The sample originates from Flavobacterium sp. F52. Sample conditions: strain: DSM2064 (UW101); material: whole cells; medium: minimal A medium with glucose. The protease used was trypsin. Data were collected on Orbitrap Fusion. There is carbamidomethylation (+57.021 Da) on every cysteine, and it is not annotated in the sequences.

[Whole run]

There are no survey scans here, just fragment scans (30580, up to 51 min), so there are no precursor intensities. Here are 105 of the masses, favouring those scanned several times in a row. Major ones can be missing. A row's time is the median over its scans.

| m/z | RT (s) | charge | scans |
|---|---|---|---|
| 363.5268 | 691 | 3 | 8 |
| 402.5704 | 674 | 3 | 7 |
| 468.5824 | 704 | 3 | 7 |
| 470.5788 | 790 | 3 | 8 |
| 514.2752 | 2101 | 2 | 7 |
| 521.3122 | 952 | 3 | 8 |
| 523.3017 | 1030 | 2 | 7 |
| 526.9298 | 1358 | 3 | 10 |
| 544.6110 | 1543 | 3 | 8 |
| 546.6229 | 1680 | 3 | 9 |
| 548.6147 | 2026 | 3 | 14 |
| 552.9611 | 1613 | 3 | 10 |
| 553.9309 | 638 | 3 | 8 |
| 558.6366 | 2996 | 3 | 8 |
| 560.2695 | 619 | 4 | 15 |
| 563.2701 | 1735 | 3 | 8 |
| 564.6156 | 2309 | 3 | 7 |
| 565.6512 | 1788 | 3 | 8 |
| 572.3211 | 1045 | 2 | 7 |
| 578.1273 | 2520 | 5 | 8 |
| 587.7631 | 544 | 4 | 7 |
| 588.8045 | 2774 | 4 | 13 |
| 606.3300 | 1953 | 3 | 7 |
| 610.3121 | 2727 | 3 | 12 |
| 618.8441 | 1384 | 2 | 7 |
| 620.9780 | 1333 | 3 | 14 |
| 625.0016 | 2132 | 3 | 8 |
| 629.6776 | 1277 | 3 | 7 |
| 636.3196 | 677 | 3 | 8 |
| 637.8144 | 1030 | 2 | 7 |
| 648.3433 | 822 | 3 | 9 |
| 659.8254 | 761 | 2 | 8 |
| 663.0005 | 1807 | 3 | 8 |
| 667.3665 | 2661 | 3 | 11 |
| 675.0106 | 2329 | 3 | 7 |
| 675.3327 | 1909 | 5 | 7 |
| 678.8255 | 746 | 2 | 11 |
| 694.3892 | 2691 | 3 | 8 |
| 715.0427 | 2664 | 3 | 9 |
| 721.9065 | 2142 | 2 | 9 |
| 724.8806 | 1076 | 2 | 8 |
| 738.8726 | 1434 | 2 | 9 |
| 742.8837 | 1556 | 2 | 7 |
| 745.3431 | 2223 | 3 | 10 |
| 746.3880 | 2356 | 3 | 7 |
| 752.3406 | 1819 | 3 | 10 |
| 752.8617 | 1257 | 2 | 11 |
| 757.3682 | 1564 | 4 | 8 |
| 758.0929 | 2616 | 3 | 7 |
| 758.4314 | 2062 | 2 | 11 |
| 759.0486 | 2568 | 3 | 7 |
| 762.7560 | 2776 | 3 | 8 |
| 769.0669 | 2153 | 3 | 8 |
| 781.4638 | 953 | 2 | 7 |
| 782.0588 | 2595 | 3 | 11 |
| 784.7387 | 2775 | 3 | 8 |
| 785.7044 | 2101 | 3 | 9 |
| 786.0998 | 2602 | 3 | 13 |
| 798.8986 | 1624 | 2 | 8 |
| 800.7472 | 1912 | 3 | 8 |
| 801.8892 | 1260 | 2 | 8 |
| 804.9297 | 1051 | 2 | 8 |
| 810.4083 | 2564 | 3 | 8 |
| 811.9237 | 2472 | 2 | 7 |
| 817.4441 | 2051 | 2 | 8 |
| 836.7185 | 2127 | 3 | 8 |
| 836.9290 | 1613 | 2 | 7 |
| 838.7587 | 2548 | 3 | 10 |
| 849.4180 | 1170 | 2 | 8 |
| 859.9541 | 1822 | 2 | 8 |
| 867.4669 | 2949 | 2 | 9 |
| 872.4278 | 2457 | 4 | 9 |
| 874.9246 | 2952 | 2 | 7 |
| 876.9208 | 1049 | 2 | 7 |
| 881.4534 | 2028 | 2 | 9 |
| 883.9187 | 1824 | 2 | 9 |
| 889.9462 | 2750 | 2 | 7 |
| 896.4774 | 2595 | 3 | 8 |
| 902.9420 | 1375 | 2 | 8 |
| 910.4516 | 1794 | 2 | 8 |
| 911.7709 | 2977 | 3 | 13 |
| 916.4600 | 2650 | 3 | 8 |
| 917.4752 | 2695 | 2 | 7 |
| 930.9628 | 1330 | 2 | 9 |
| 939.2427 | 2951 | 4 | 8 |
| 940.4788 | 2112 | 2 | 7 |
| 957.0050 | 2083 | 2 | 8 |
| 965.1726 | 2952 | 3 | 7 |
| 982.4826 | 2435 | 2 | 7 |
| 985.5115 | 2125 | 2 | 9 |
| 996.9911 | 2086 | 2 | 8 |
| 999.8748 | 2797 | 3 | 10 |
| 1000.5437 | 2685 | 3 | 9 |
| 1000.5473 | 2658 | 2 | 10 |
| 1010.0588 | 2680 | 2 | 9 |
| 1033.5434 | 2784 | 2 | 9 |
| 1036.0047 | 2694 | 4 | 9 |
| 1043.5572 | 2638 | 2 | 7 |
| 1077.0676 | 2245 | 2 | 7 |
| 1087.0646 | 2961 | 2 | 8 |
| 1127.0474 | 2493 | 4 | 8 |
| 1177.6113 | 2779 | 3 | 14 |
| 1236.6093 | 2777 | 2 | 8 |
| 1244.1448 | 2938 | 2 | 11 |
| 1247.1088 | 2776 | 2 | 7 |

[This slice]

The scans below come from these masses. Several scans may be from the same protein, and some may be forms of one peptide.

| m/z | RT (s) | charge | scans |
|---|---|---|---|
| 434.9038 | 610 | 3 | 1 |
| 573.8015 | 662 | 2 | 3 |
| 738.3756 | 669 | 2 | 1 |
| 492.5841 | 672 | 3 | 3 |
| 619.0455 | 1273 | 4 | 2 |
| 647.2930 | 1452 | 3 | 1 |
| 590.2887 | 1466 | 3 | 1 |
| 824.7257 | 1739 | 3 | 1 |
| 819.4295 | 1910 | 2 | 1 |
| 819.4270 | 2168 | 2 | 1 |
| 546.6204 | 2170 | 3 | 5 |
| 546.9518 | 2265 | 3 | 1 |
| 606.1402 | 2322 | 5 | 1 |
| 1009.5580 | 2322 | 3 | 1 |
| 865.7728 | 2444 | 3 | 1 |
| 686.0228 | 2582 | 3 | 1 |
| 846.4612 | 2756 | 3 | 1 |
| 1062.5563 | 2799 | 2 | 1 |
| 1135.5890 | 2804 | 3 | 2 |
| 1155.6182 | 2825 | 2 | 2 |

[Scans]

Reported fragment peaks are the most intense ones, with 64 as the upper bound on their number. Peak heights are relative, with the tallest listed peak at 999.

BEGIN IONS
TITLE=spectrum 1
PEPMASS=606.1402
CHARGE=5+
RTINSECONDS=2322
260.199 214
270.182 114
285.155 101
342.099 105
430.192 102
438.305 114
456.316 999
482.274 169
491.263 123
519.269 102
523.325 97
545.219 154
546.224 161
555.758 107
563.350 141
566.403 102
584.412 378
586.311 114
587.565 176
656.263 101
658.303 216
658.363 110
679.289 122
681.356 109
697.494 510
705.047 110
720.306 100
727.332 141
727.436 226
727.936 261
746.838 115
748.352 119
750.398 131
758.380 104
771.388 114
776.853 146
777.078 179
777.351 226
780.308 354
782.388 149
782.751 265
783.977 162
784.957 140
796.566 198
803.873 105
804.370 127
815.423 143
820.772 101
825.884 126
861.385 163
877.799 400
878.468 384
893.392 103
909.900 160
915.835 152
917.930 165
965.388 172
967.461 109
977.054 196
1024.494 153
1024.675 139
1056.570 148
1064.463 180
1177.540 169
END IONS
Peak assignments:
260.199	y2
270.182	internal-VLG
285.155	internal-GLN
430.192	internal-GKED
438.305	y4-H2O
456.316	y4
584.412	y5
697.494	y6
727.436	y13^2
727.936	y13^2 iso1
750.398	y21^3
782.751	y22^3
783.977	y14^2
796.566	y7
820.772	y23^3
1024.675	y9
1056.570	y20^2
What it could be:
  IAVLGLNPHCGDGGVIGKEDDLVLKPVLK (very likely, 90%)

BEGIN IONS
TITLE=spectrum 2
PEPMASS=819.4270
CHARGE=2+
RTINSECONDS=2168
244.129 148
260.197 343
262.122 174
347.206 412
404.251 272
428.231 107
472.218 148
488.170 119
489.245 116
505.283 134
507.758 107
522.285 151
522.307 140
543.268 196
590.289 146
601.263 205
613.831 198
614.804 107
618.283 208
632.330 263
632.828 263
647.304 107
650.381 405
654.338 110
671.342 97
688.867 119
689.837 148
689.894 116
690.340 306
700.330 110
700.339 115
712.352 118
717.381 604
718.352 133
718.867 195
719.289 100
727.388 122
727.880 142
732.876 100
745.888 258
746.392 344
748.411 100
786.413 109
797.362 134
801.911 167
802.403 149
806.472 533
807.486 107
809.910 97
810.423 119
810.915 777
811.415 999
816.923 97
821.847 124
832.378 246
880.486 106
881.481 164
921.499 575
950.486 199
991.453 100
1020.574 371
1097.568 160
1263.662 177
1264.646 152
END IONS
Peak assignments:
260.197	y2
262.122	b3
472.218	b5-NH3
489.245	b5
522.285	y4
590.289	a6
601.263	b6-NH3
618.283	b6
632.330	b12^2
632.828	b12^2 iso1
650.381	y5
688.867	y12^2
689.837	b13^2
700.330	b7-NH3
717.381	y13^2
745.888	y14^2
746.392	b14^2
806.472	y7
810.423	p-H2O^2
810.915	p-NH3^2
811.415	p-NH3^2 iso1
832.378	b8
921.499	y8
1020.574	y9
1263.662	y11
What it could be:
  FGGINEVDGVKFDLK (near certain, 99%)

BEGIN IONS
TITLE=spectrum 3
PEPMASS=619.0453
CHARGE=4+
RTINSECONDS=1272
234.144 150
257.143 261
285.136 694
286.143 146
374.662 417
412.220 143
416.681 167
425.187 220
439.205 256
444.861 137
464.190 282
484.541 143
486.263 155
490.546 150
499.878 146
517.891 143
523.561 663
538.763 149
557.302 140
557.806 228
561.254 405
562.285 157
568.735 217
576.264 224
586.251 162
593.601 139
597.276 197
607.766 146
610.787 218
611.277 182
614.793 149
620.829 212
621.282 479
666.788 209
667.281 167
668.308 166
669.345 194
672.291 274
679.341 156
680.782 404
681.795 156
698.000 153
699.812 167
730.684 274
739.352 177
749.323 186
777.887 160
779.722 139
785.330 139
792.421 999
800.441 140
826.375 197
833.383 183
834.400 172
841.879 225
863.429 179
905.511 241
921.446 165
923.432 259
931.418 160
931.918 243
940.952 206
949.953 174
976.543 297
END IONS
Peak assignments:
234.144	y2
257.143	a2
285.136	b2
374.662	b7^2
412.220	internal-PTVN
425.187	b8^2
439.205	b4
464.190	internal-PGHGD
499.878	b14^3
523.561	b15^3
557.302	y10^2
561.254	b16^3
568.735	b11^2
576.264	b5
593.601	b17^3
614.793	p-NH3^4
669.345	y12^2
680.782	b13^2
698.000	y20^3
749.323	b14^2
792.421	y7
863.429	y16^2
905.511	y8
931.418	b18-H2O^2
931.918	b18-H2O^2 iso1
940.952	y18-NH3^2
976.543	y9
What it could be:
  HFPGHGDTATDSHHALPTVNFSK (near certain, 99%)

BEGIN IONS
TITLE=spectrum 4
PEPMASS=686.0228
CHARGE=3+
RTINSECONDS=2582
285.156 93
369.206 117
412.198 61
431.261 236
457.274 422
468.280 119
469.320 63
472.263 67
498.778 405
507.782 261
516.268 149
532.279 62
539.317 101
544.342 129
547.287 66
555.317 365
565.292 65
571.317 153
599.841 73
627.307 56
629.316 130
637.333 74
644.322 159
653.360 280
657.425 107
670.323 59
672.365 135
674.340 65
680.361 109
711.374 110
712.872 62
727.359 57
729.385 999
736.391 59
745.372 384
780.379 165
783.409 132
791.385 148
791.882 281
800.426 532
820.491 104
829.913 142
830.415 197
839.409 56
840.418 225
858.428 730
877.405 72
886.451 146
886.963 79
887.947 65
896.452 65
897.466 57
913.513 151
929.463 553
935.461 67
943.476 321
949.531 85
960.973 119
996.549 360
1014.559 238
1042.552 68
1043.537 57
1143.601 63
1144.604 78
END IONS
Peak assignments:
285.156	b3
369.206	y3
516.268	y4
555.317	b10^2
627.307	y5-NH3
629.316	y16^3
644.322	y5
727.359	y6-H2O
745.372	y6
780.379	y13^2
829.913	y14^2
830.415	y14^2 iso1
886.451	y15^2
943.476	y16^2
What it could be:
  GINLVTHLFNAMTQFGHR (near certain, 99%)
Probably co-isolated: APVTVANFITLAEGTNPNVK (3+), giving y4 457.274, b5 468.280, b6 539.317, y5 571.317, b7 653.360, y6 672.365, y7 729.385, b8 800.426, y8 858.428, b9 913.513, y9 929.463, b10 1014.559, y10 1042.552, y11 1143.601

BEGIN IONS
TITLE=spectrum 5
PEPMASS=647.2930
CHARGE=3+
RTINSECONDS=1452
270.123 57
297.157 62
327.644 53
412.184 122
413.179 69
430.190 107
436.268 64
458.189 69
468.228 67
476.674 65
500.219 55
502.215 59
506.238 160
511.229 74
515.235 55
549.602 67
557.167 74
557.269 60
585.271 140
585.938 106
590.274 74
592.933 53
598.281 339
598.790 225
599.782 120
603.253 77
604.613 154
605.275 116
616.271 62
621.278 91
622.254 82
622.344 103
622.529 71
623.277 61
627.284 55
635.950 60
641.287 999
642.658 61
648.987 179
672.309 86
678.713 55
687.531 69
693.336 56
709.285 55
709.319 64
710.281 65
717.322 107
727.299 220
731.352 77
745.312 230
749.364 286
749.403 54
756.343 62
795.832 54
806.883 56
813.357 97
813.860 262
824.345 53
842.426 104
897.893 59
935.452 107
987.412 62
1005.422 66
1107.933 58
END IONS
Peak assignments:
297.157	b3-H2O
412.184	b4-H2O
413.179	b7-NH3^2
430.190	b4
468.228	y7^2
502.215	internal-KDEE
506.238	y4
585.271	y13^3
598.281	y9^2
603.253	y5-H2O
616.271	b5
621.278	y5
641.287	p-H2O^3
709.319	b11-NH3^2
727.299	b6-H2O
731.352	y6-H2O
745.312	b6
749.364	y6
813.357	y12^2
824.345	b7-H2O
935.452	y7
987.412	b8-H2O
1005.422	b8
What it could be:
  EGKDWEPYWKDEETK (near certain, 99%)

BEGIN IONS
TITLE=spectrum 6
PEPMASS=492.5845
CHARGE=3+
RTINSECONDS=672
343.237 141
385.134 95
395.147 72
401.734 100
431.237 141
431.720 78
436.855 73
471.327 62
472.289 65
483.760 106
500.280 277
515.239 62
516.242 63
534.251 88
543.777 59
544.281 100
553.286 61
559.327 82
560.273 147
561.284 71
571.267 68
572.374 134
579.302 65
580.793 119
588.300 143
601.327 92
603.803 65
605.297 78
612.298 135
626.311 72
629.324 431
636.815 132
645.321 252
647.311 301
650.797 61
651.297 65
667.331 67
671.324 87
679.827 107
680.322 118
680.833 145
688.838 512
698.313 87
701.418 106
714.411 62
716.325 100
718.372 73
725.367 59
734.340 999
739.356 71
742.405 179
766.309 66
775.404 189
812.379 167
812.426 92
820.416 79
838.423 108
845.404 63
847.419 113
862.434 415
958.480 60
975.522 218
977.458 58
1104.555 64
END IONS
Peak assignments:
431.720	y7^2
543.777	y9-H2O^2
559.327	y4
588.300	y10^2
636.815	y11-NH3^2
645.321	y11^2
679.827	y12-H2O^2
680.322	y12-NH3^2
688.838	y12^2
775.404	y6
845.404	y7-NH3
862.434	y7
958.480	y8-NH3
975.522	y8
1104.555	y9
What it could be:
  VSNAEISSEQQRK (very likely, 85%)
  KVSNAEISSEQQR (long shot, 10%)
More than one sequence is compatible with the scan.

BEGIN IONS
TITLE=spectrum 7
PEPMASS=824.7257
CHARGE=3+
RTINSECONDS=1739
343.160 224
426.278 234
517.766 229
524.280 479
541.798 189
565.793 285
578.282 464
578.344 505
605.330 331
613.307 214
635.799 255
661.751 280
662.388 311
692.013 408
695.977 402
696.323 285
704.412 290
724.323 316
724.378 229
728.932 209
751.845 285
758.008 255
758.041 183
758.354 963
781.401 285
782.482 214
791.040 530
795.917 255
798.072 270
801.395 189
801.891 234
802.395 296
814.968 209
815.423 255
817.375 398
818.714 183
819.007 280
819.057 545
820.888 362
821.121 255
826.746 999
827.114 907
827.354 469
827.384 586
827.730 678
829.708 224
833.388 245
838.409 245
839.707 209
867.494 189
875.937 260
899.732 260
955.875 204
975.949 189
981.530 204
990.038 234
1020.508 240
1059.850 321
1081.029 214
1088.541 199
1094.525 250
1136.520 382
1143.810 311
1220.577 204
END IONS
Peak assignments:
524.280	b5
578.282	y10^2
635.799	y11^2
724.323	y6
751.845	b14^2
791.040	y21^3
801.395	b15^2
801.891	b15^2 iso1
802.395	b15^2 iso2
818.714	p-H2O^3
819.057	p-NH3^3
975.949	b18^2
1136.520	y20^2
What it could be:
  TVSVHYEGSLEN[+0.9840]GKVFDSSYPR (likely, 70%)

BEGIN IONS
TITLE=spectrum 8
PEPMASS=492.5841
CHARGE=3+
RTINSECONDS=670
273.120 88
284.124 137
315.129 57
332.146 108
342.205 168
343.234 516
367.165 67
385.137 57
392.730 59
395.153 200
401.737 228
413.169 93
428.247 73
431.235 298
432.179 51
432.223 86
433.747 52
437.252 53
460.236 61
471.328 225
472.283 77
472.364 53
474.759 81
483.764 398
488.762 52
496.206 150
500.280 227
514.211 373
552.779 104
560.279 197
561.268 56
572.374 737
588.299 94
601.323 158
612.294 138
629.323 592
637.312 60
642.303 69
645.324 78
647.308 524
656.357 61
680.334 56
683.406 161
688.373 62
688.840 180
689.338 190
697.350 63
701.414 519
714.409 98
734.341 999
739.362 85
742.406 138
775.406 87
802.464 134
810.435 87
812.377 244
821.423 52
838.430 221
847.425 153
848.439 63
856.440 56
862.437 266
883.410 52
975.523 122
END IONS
Peak assignments:
273.120	internal-SNA
315.129	internal-NAE
431.235	y3
472.283	a5
500.280	b5
560.279	y4
612.294	b6-NH3
629.323	b6
647.308	y5
714.409	a7
734.341	y6
742.406	b7
847.425	y7
What it could be:
  KVSNAEISSEQQR (very likely, 90%)

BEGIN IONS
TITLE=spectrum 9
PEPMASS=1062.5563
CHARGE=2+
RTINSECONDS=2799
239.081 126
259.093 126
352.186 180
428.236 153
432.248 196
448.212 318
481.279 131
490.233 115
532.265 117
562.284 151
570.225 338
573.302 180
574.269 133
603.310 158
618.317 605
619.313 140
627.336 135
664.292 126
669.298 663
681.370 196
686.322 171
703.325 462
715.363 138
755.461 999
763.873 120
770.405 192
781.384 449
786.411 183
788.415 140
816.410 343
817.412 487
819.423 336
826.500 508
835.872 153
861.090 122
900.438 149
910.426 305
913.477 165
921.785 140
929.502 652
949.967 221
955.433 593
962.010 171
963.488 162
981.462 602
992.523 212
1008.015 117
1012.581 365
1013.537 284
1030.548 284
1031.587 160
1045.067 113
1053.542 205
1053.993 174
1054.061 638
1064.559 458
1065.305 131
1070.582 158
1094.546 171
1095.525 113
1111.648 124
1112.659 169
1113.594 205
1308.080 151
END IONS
Peak assignments:
448.212	y4
618.317	y6
703.325	b6
781.384	y7
816.410	b7
910.426	y8
929.502	b8
981.462	y9
1030.548	b9
1053.542	p-H2O^2
1094.546	y10
What it could be:
  LLEESMILTLAEYGLESGR (very likely, 90%)

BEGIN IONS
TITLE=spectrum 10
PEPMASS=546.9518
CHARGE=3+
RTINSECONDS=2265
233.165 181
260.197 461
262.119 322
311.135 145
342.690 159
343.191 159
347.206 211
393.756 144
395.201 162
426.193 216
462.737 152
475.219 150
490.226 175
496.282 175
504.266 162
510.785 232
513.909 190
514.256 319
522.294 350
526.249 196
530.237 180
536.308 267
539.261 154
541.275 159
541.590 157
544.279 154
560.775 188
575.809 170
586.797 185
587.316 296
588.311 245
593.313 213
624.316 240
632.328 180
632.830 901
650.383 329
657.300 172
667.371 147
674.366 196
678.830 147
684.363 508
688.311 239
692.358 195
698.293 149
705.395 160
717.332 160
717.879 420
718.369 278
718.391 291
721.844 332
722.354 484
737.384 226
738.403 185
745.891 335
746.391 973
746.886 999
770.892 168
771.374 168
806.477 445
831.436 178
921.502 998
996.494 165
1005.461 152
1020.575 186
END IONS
Against scan 2, the neutral mass is about 0.99 Da heavier. Shared peaks include scan 2's b3, y2, y4, y5, y7, y8 and y9. Moved by the same mass, divided by the ion's charge: that scan's b5 to 490.226, y13^2 to 717.879, y14^2 to 746.391.
Peak assignments:
260.197	y2
262.119	b3
490.226	b5
510.785	y9^2
522.294	y4
541.275	p-NH3^3
624.316	y11-NH3^2
632.830	y11^2
650.383	y5
717.879	y13^2
737.384	y14-H2O^2
746.391	y14^2
806.477	y7
921.502	y8
1020.575	y9
What it could be:
  FGGIN[+0.9840]EVDGVKFDLK (very likely, 95%)

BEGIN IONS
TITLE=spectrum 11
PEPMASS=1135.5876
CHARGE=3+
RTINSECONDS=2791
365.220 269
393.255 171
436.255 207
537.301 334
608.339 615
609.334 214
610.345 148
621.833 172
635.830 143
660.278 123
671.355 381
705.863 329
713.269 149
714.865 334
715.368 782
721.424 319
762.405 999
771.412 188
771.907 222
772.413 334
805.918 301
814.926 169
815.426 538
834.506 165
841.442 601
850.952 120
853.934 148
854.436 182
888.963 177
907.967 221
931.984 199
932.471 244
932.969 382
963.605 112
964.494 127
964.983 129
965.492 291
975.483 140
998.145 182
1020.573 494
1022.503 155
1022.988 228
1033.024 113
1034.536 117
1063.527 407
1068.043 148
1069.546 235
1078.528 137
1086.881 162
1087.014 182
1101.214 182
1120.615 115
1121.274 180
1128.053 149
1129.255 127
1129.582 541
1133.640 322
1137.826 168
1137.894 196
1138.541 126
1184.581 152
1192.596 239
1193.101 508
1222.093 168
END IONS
Peak assignments: none made
What it could be: none found
Seems to contain ions of: VVGSDSDKIQQIASISANNDEVIGELIATAFAK (3+), giving y3 365.220, y4 436.255, y5 537.301, y6 608.339, y7 721.424, y8 834.506, y10 1020.573

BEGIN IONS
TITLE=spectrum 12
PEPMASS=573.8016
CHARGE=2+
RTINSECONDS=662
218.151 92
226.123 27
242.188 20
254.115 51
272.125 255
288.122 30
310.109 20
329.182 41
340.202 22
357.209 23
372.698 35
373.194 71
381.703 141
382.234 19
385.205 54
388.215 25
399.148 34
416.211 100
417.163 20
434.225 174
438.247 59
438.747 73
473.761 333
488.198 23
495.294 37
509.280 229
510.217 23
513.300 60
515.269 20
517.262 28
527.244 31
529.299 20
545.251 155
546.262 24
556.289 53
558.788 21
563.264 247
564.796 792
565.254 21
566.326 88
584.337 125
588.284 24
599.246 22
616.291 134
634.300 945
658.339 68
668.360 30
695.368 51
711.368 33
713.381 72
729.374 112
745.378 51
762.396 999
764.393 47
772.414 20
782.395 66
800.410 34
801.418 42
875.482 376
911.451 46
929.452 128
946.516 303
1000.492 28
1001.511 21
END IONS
Peak assignments:
218.151	y2
254.115	b3-H2O
272.125	b3
329.182	y3-H2O
357.209	a4
372.698	y7-H2O^2
373.194	y7-NH3^2
381.703	y7^2
385.205	b4
416.211	y4-H2O
434.225	y4
438.247	y8^2
473.761	y9^2
495.294	b5-H2O
509.280	y10^2
513.300	b5
545.251	y5-H2O
563.264	y5
564.796	p-H2O^2
566.326	b6-H2O
584.337	b6
616.291	y6-H2O
634.300	y6
695.368	b7-H2O
713.381	b7
745.378	y7-NH3
762.396	y7
772.414	a8
782.395	b8-H2O
800.410	b8
875.482	y8
911.451	b9-H2O
929.452	b9
946.516	y9
1000.492	b10
What it could be:
  EAALKAESEAK (near certain, 99%)

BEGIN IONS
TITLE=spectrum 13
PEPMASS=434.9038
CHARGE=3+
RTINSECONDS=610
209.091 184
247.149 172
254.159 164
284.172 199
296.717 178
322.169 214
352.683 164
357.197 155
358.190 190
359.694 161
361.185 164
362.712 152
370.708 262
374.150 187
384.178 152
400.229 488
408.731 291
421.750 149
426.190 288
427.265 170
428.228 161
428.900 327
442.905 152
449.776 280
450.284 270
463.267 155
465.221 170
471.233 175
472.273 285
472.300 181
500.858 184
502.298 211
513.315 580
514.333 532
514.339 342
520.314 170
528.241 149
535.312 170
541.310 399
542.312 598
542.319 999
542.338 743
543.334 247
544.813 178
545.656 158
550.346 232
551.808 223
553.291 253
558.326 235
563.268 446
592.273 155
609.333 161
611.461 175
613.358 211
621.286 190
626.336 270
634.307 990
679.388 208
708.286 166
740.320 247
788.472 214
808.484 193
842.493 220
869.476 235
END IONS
Compared with scan 12, the neutral mass is about 156.10 Da heavier. The peaks in common include that scan's y5 and y6. Shifted by that mass: scan 12's b3 to 428.228 (b4 here), b4 to 541.310 (b5 here), b7 to 869.476 (b8 here).
Peak assignments:
400.229	a4
428.228	b4
428.900	p-H2O^3
513.315	a5
541.310	b5
563.268	y5
634.307	y6
869.476	b8
What it could be:
  REAALKAESEAK (very likely, 90%)

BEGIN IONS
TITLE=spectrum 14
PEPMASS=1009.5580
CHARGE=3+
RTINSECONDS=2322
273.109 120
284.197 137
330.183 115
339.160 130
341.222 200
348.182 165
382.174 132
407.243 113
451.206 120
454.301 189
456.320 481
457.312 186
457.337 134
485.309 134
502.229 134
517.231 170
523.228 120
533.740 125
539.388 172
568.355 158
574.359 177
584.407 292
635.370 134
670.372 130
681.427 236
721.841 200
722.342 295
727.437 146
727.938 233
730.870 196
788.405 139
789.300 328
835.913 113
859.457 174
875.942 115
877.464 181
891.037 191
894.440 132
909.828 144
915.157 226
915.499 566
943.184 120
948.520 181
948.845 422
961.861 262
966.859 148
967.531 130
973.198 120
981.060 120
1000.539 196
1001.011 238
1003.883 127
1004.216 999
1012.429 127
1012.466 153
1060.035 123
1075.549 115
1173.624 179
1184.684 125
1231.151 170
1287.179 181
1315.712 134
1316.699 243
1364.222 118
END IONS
The same neutral mass as scan 1, at another charge and at about the same time. The peaks in common include that scan's y4, y5 and y13^2.
Peak assignments:
284.197	b3
454.301	b5
456.320	y4
584.407	y5
681.427	b7
722.342	b15-NH3^2
727.437	y13^2
727.938	y13^2 iso1
730.870	b15^2
1003.883	p-NH3^3
1173.624	y22^2
1287.179	y24^2
1315.712	y25^2
What it could be:
  IAVLGLNPHCGDGGVIGKEDDLVLKPVLK (very likely, 90%)

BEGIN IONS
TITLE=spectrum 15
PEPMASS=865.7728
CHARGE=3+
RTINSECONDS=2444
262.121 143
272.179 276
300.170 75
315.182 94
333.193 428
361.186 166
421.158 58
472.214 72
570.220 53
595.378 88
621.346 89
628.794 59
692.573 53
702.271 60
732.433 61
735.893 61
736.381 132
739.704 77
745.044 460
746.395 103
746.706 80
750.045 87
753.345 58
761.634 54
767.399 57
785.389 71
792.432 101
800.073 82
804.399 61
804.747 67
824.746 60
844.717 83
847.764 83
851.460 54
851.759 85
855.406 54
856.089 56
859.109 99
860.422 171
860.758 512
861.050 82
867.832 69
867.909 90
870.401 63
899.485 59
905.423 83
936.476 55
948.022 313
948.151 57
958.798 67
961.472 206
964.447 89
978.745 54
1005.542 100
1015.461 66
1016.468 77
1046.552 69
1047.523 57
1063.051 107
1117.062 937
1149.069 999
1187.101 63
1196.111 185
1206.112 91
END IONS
Peak assignments: none made
What it could be: unknown

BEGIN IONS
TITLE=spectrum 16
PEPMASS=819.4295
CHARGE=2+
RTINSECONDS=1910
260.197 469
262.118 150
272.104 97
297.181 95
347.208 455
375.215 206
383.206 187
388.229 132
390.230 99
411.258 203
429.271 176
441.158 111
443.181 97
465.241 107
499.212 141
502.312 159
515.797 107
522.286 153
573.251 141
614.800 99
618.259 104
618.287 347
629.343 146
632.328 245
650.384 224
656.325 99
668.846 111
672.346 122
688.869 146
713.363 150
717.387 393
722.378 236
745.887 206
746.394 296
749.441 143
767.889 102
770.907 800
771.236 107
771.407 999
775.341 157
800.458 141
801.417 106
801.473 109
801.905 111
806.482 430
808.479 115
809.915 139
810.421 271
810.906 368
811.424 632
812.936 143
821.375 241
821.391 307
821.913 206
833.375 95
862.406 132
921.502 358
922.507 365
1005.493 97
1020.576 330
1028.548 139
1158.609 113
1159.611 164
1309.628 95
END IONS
Same precursor as scan 2, but 4 min earlier. Recurring here: scan 2's y4, y5, y7, y8, y9, y12^2, y13^2 and y14^2.
Peak assignments:
260.197	y2
262.118	b3
522.286	y4
618.287	b6
632.328	b12^2
650.384	y5
688.869	y12^2
717.387	y13^2
745.887	y14^2
746.394	y14^2 iso1
749.441	y6
806.482	y7
810.421	p-H2O^2
810.906	p-NH3^2
921.502	y8
922.507	y8 iso1
1020.576	y9
What it could be:
  FGGINEVDGVKFDLK (near certain, 99%)

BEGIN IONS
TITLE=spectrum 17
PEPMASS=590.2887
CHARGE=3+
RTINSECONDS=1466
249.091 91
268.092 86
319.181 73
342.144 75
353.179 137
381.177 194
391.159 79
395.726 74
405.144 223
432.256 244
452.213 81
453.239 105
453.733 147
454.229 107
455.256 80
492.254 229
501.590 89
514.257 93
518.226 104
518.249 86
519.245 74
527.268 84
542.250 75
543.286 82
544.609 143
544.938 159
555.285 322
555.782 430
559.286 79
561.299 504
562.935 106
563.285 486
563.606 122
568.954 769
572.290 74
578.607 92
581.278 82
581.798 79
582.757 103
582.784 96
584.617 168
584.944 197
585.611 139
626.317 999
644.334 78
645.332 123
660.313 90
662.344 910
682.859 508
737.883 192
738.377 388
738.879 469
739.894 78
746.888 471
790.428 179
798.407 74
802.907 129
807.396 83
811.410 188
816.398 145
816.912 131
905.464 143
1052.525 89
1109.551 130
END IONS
Peak assignments:
249.091	a2
391.159	internal-AGFD
395.726	y7^2
405.144	b3
432.256	y4
453.239	y8^2
454.229	b4-CH4SO
518.226	b4
518.249	y9-NH3^2
543.286	y5-H2O
555.285	y10^2
555.782	y10^2 iso1
561.299	y5
568.954	p-CH4SO^3
581.798	y11-H2O^2
584.617	p-NH3^3
626.317	y12^2
644.334	y6-H2O
662.344	y6
682.859	y13^2
737.883	y14-H2O^2
738.377	y14-NH3^2
738.879	y14-NH3^2 iso1
746.888	y14^2
790.428	y7
802.907	y15-NH3^2
811.410	y15^2
905.464	y8
1052.525	y9
1109.551	y10
What it could be:
  M[+15.9949]EQLAAGFDKTESGLR (near certain, 99%)

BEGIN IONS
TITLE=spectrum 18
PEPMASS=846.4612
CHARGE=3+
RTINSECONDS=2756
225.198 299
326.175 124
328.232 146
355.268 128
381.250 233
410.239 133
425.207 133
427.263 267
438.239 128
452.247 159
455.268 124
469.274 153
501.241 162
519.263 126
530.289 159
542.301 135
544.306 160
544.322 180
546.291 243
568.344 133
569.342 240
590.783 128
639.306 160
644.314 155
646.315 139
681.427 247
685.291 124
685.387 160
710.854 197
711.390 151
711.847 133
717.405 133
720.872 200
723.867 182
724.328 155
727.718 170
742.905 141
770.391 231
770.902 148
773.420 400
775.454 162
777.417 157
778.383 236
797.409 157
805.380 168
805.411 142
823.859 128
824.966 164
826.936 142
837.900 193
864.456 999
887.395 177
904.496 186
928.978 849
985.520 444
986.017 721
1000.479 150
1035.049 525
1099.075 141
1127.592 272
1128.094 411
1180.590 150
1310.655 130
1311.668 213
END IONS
Peak assignments:
452.247	b5-NH3
469.274	b5
546.291	y5
568.344	b6
681.427	b7
685.387	y13^2
742.905	y14^2
773.420	y7
826.936	y15-H2O^2
864.456	y16^2
928.978	y17^2
985.520	y18^2
986.017	y18^2 iso1
1035.049	y19^2
1099.075	y20^2
1127.592	y21^2
1128.094	y21^2 iso1
What it could be:
  LGIGQVIEGWDEGIALLQVGDKAR (very likely, 90%)

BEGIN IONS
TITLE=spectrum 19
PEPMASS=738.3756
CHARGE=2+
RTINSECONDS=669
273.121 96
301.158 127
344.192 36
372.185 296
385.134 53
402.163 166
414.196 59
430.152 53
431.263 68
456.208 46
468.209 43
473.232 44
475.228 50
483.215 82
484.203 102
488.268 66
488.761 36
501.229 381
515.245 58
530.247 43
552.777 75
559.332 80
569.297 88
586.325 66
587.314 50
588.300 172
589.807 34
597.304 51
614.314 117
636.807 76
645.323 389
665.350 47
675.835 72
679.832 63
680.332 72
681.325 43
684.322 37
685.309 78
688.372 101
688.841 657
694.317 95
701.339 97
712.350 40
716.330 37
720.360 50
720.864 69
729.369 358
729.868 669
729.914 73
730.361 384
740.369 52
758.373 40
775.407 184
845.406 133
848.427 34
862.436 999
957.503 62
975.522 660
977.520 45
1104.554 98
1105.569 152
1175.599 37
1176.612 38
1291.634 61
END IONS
The same neutral mass as scan 6, in a different charge state and at about the same time. The peaks in common include that scan's y4, y6, y7, y8, y9, y10^2, y11^2 and y12^2.
Peak assignments:
273.121	internal-SNA
344.192	a4
372.185	b4
402.163	internal-SNAE
473.232	a5
483.215	b5-H2O
484.203	b5-NH3
488.268	y8^2
501.229	b5
552.777	y9^2
559.332	y4
588.300	y10^2
614.314	b6
636.807	y11-NH3^2
645.323	y11^2
679.832	y12-H2O^2
680.332	y12-NH3^2
684.322	b7-NH3
688.372	y5
688.841	y12^2
701.339	b7
729.369	p-H2O^2
729.868	p-NH3^2
758.373	y6-NH3
775.407	y6
845.406	y7-NH3
862.436	y7
957.503	y8-H2O
975.522	y8
1104.554	y9
1175.599	y10
1176.612	y10 iso1
What it could be:
  VSNAEISSEQQRK (near certain, 99%)

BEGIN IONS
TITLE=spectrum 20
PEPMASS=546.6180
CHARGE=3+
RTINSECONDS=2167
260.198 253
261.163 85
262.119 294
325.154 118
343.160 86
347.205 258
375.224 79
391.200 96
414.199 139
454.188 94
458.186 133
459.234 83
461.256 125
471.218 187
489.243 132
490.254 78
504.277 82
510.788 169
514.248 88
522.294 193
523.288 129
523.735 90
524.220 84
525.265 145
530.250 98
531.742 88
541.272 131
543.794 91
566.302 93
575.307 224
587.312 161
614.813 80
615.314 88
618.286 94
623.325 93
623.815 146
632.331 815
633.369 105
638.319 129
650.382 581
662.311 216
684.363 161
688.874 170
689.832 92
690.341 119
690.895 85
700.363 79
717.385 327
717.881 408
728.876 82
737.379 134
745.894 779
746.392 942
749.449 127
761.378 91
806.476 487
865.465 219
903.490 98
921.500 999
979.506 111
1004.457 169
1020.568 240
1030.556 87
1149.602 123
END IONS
Same neutral mass as scan 2, at another charge and at about the same time. The peaks in common include scan 2's y4, y5, y7, y8, y9, y12^2, y13^2 and y14^2.
Peak assignments:
260.198	y2
262.119	b3
343.160	internal-NEV
375.224	y3
414.199	internal-GINE
458.186	internal-NEVD
461.256	y8^2
489.243	b5
504.277	y4-H2O
510.788	y9^2
522.294	y4
566.302	y10-H2O^2
575.307	y10^2
618.286	b6
623.325	b12-H2O^2
623.815	b12-NH3^2
632.331	b12^2
633.369	y5-NH3
650.382	y5
688.874	y12^2
689.832	b13^2
717.385	y13^2
717.881	y13^2 iso1
737.379	b14-H2O^2
745.894	y14^2
746.392	y14^2 iso1
749.449	y6
806.476	y7
903.490	y8-H2O
921.500	y8
1020.568	y9
1149.602	y10
What it could be:
  FGGINEVDGVKFDLK (very likely, 90%)

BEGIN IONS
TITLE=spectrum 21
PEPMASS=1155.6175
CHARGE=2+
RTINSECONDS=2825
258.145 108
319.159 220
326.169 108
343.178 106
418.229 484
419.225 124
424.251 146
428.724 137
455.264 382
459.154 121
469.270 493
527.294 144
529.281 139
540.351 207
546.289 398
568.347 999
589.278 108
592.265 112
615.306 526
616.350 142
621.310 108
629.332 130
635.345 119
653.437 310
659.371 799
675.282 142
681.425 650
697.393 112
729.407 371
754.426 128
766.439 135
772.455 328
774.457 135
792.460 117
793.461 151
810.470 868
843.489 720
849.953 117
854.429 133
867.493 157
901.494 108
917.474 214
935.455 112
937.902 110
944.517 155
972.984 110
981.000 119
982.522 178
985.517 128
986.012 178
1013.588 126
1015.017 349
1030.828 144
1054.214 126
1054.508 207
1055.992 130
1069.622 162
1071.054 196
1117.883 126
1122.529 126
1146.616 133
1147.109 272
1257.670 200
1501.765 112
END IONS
Relative to scan 18, the neutral mass is about 227.14 Da lighter. The peaks in common include that scan's b5, b6 and b7. Shifted by that mass, divided by the ion's charge: that scan's y7 to 546.289 (y5 here), y14^2 to 629.332 (y12^2 here), y20^2 to 985.517 (y18^2 here).
Peak assignments:
319.159	y3
418.229	y4
469.270	b5
540.351	a6
546.289	y5
568.347	b6
629.332	y12^2
653.437	a7
659.371	y6
681.425	b7
772.455	y7
792.460	b8-H2O
793.461	b8-NH3
810.470	b8
843.489	y8
867.493	b9
985.517	y18^2
986.012	y18^2 iso1
1013.588	y10
1146.616	p-H2O^2
1147.109	p-NH3^2
1257.670	y12
What it could be:
  LGIGQVIEGWDEGIALLQVGDK (near certain, 99%)

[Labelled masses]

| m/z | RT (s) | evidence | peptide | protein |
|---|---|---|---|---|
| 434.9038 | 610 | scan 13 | REAALKAESEAK | Peptidyl-prolyl cis-trans isomerase (A0AAC9CYX5) |
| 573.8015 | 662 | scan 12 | EAALKAESEAK | Peptidyl-prolyl cis-trans isomerase (A0AAC9CYX5) |
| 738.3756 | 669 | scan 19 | VSNAEISSEQQRK | - |
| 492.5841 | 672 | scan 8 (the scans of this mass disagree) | KVSNAEISSEQQR | - |
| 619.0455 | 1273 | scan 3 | HFPGHGDTATDSHHALPTVNFSK | - |
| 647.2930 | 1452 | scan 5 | EGKDWEPYWKDEETK | - |
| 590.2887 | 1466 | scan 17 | M[+15.9949]EQLAAGFDKTESGLR | Peptidyl-prolyl cis-trans isomerase (A0AAC9CYX5) |
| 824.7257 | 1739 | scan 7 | TVSVHYEGSLEN[+0.9840]GKVFDSSYPR (uncertain) | Peptidyl-prolyl cis-trans isomerase (A0AAC9CYX5), if the peptide is right |
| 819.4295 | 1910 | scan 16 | FGGINEVDGVKFDLK | - |
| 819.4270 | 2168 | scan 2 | FGGINEVDGVKFDLK | - |
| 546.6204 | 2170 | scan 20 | FGGINEVDGVKFDLK | - |
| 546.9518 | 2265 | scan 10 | FGGIN[+0.9840]EVDGVKFDLK | - |
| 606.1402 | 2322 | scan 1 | IAVLGLNPHCGDGGVIGKEDDLVLKPVLK | - |
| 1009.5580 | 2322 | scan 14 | IAVLGLNPHCGDGGVIGKEDDLVLKPVLK | - |
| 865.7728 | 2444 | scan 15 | unknown | - |
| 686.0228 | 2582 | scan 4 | GINLVTHLFNAMTQFGHR | N-acetylglucosamine-6-phosphate deacetylase (A0A444W534) |
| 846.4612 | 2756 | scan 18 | LGIGQVIEGWDEGIALLQVGDKAR | Peptidyl-prolyl cis-trans isomerase (A0AAC9CYX5) |
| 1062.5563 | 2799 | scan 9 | LLEESMILTLAEYGLESGR | - |
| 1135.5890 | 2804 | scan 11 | unknown | - |
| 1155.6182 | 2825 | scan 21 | LGIGQVIEGWDEGIALLQVGDK | Peptidyl-prolyl cis-trans isomerase (A0AAC9CYX5) |

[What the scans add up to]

- Scans 12, 13, 17, 18 and 21: 5 peptides of Peptidyl-prolyl cis-trans isomerase (ppiB_3, A0AAC9CYX5, Flavobacterium anhuiense). These scans cover residues 180-207 and 253-276 of its 310 residues. Scan 7 may belong here too.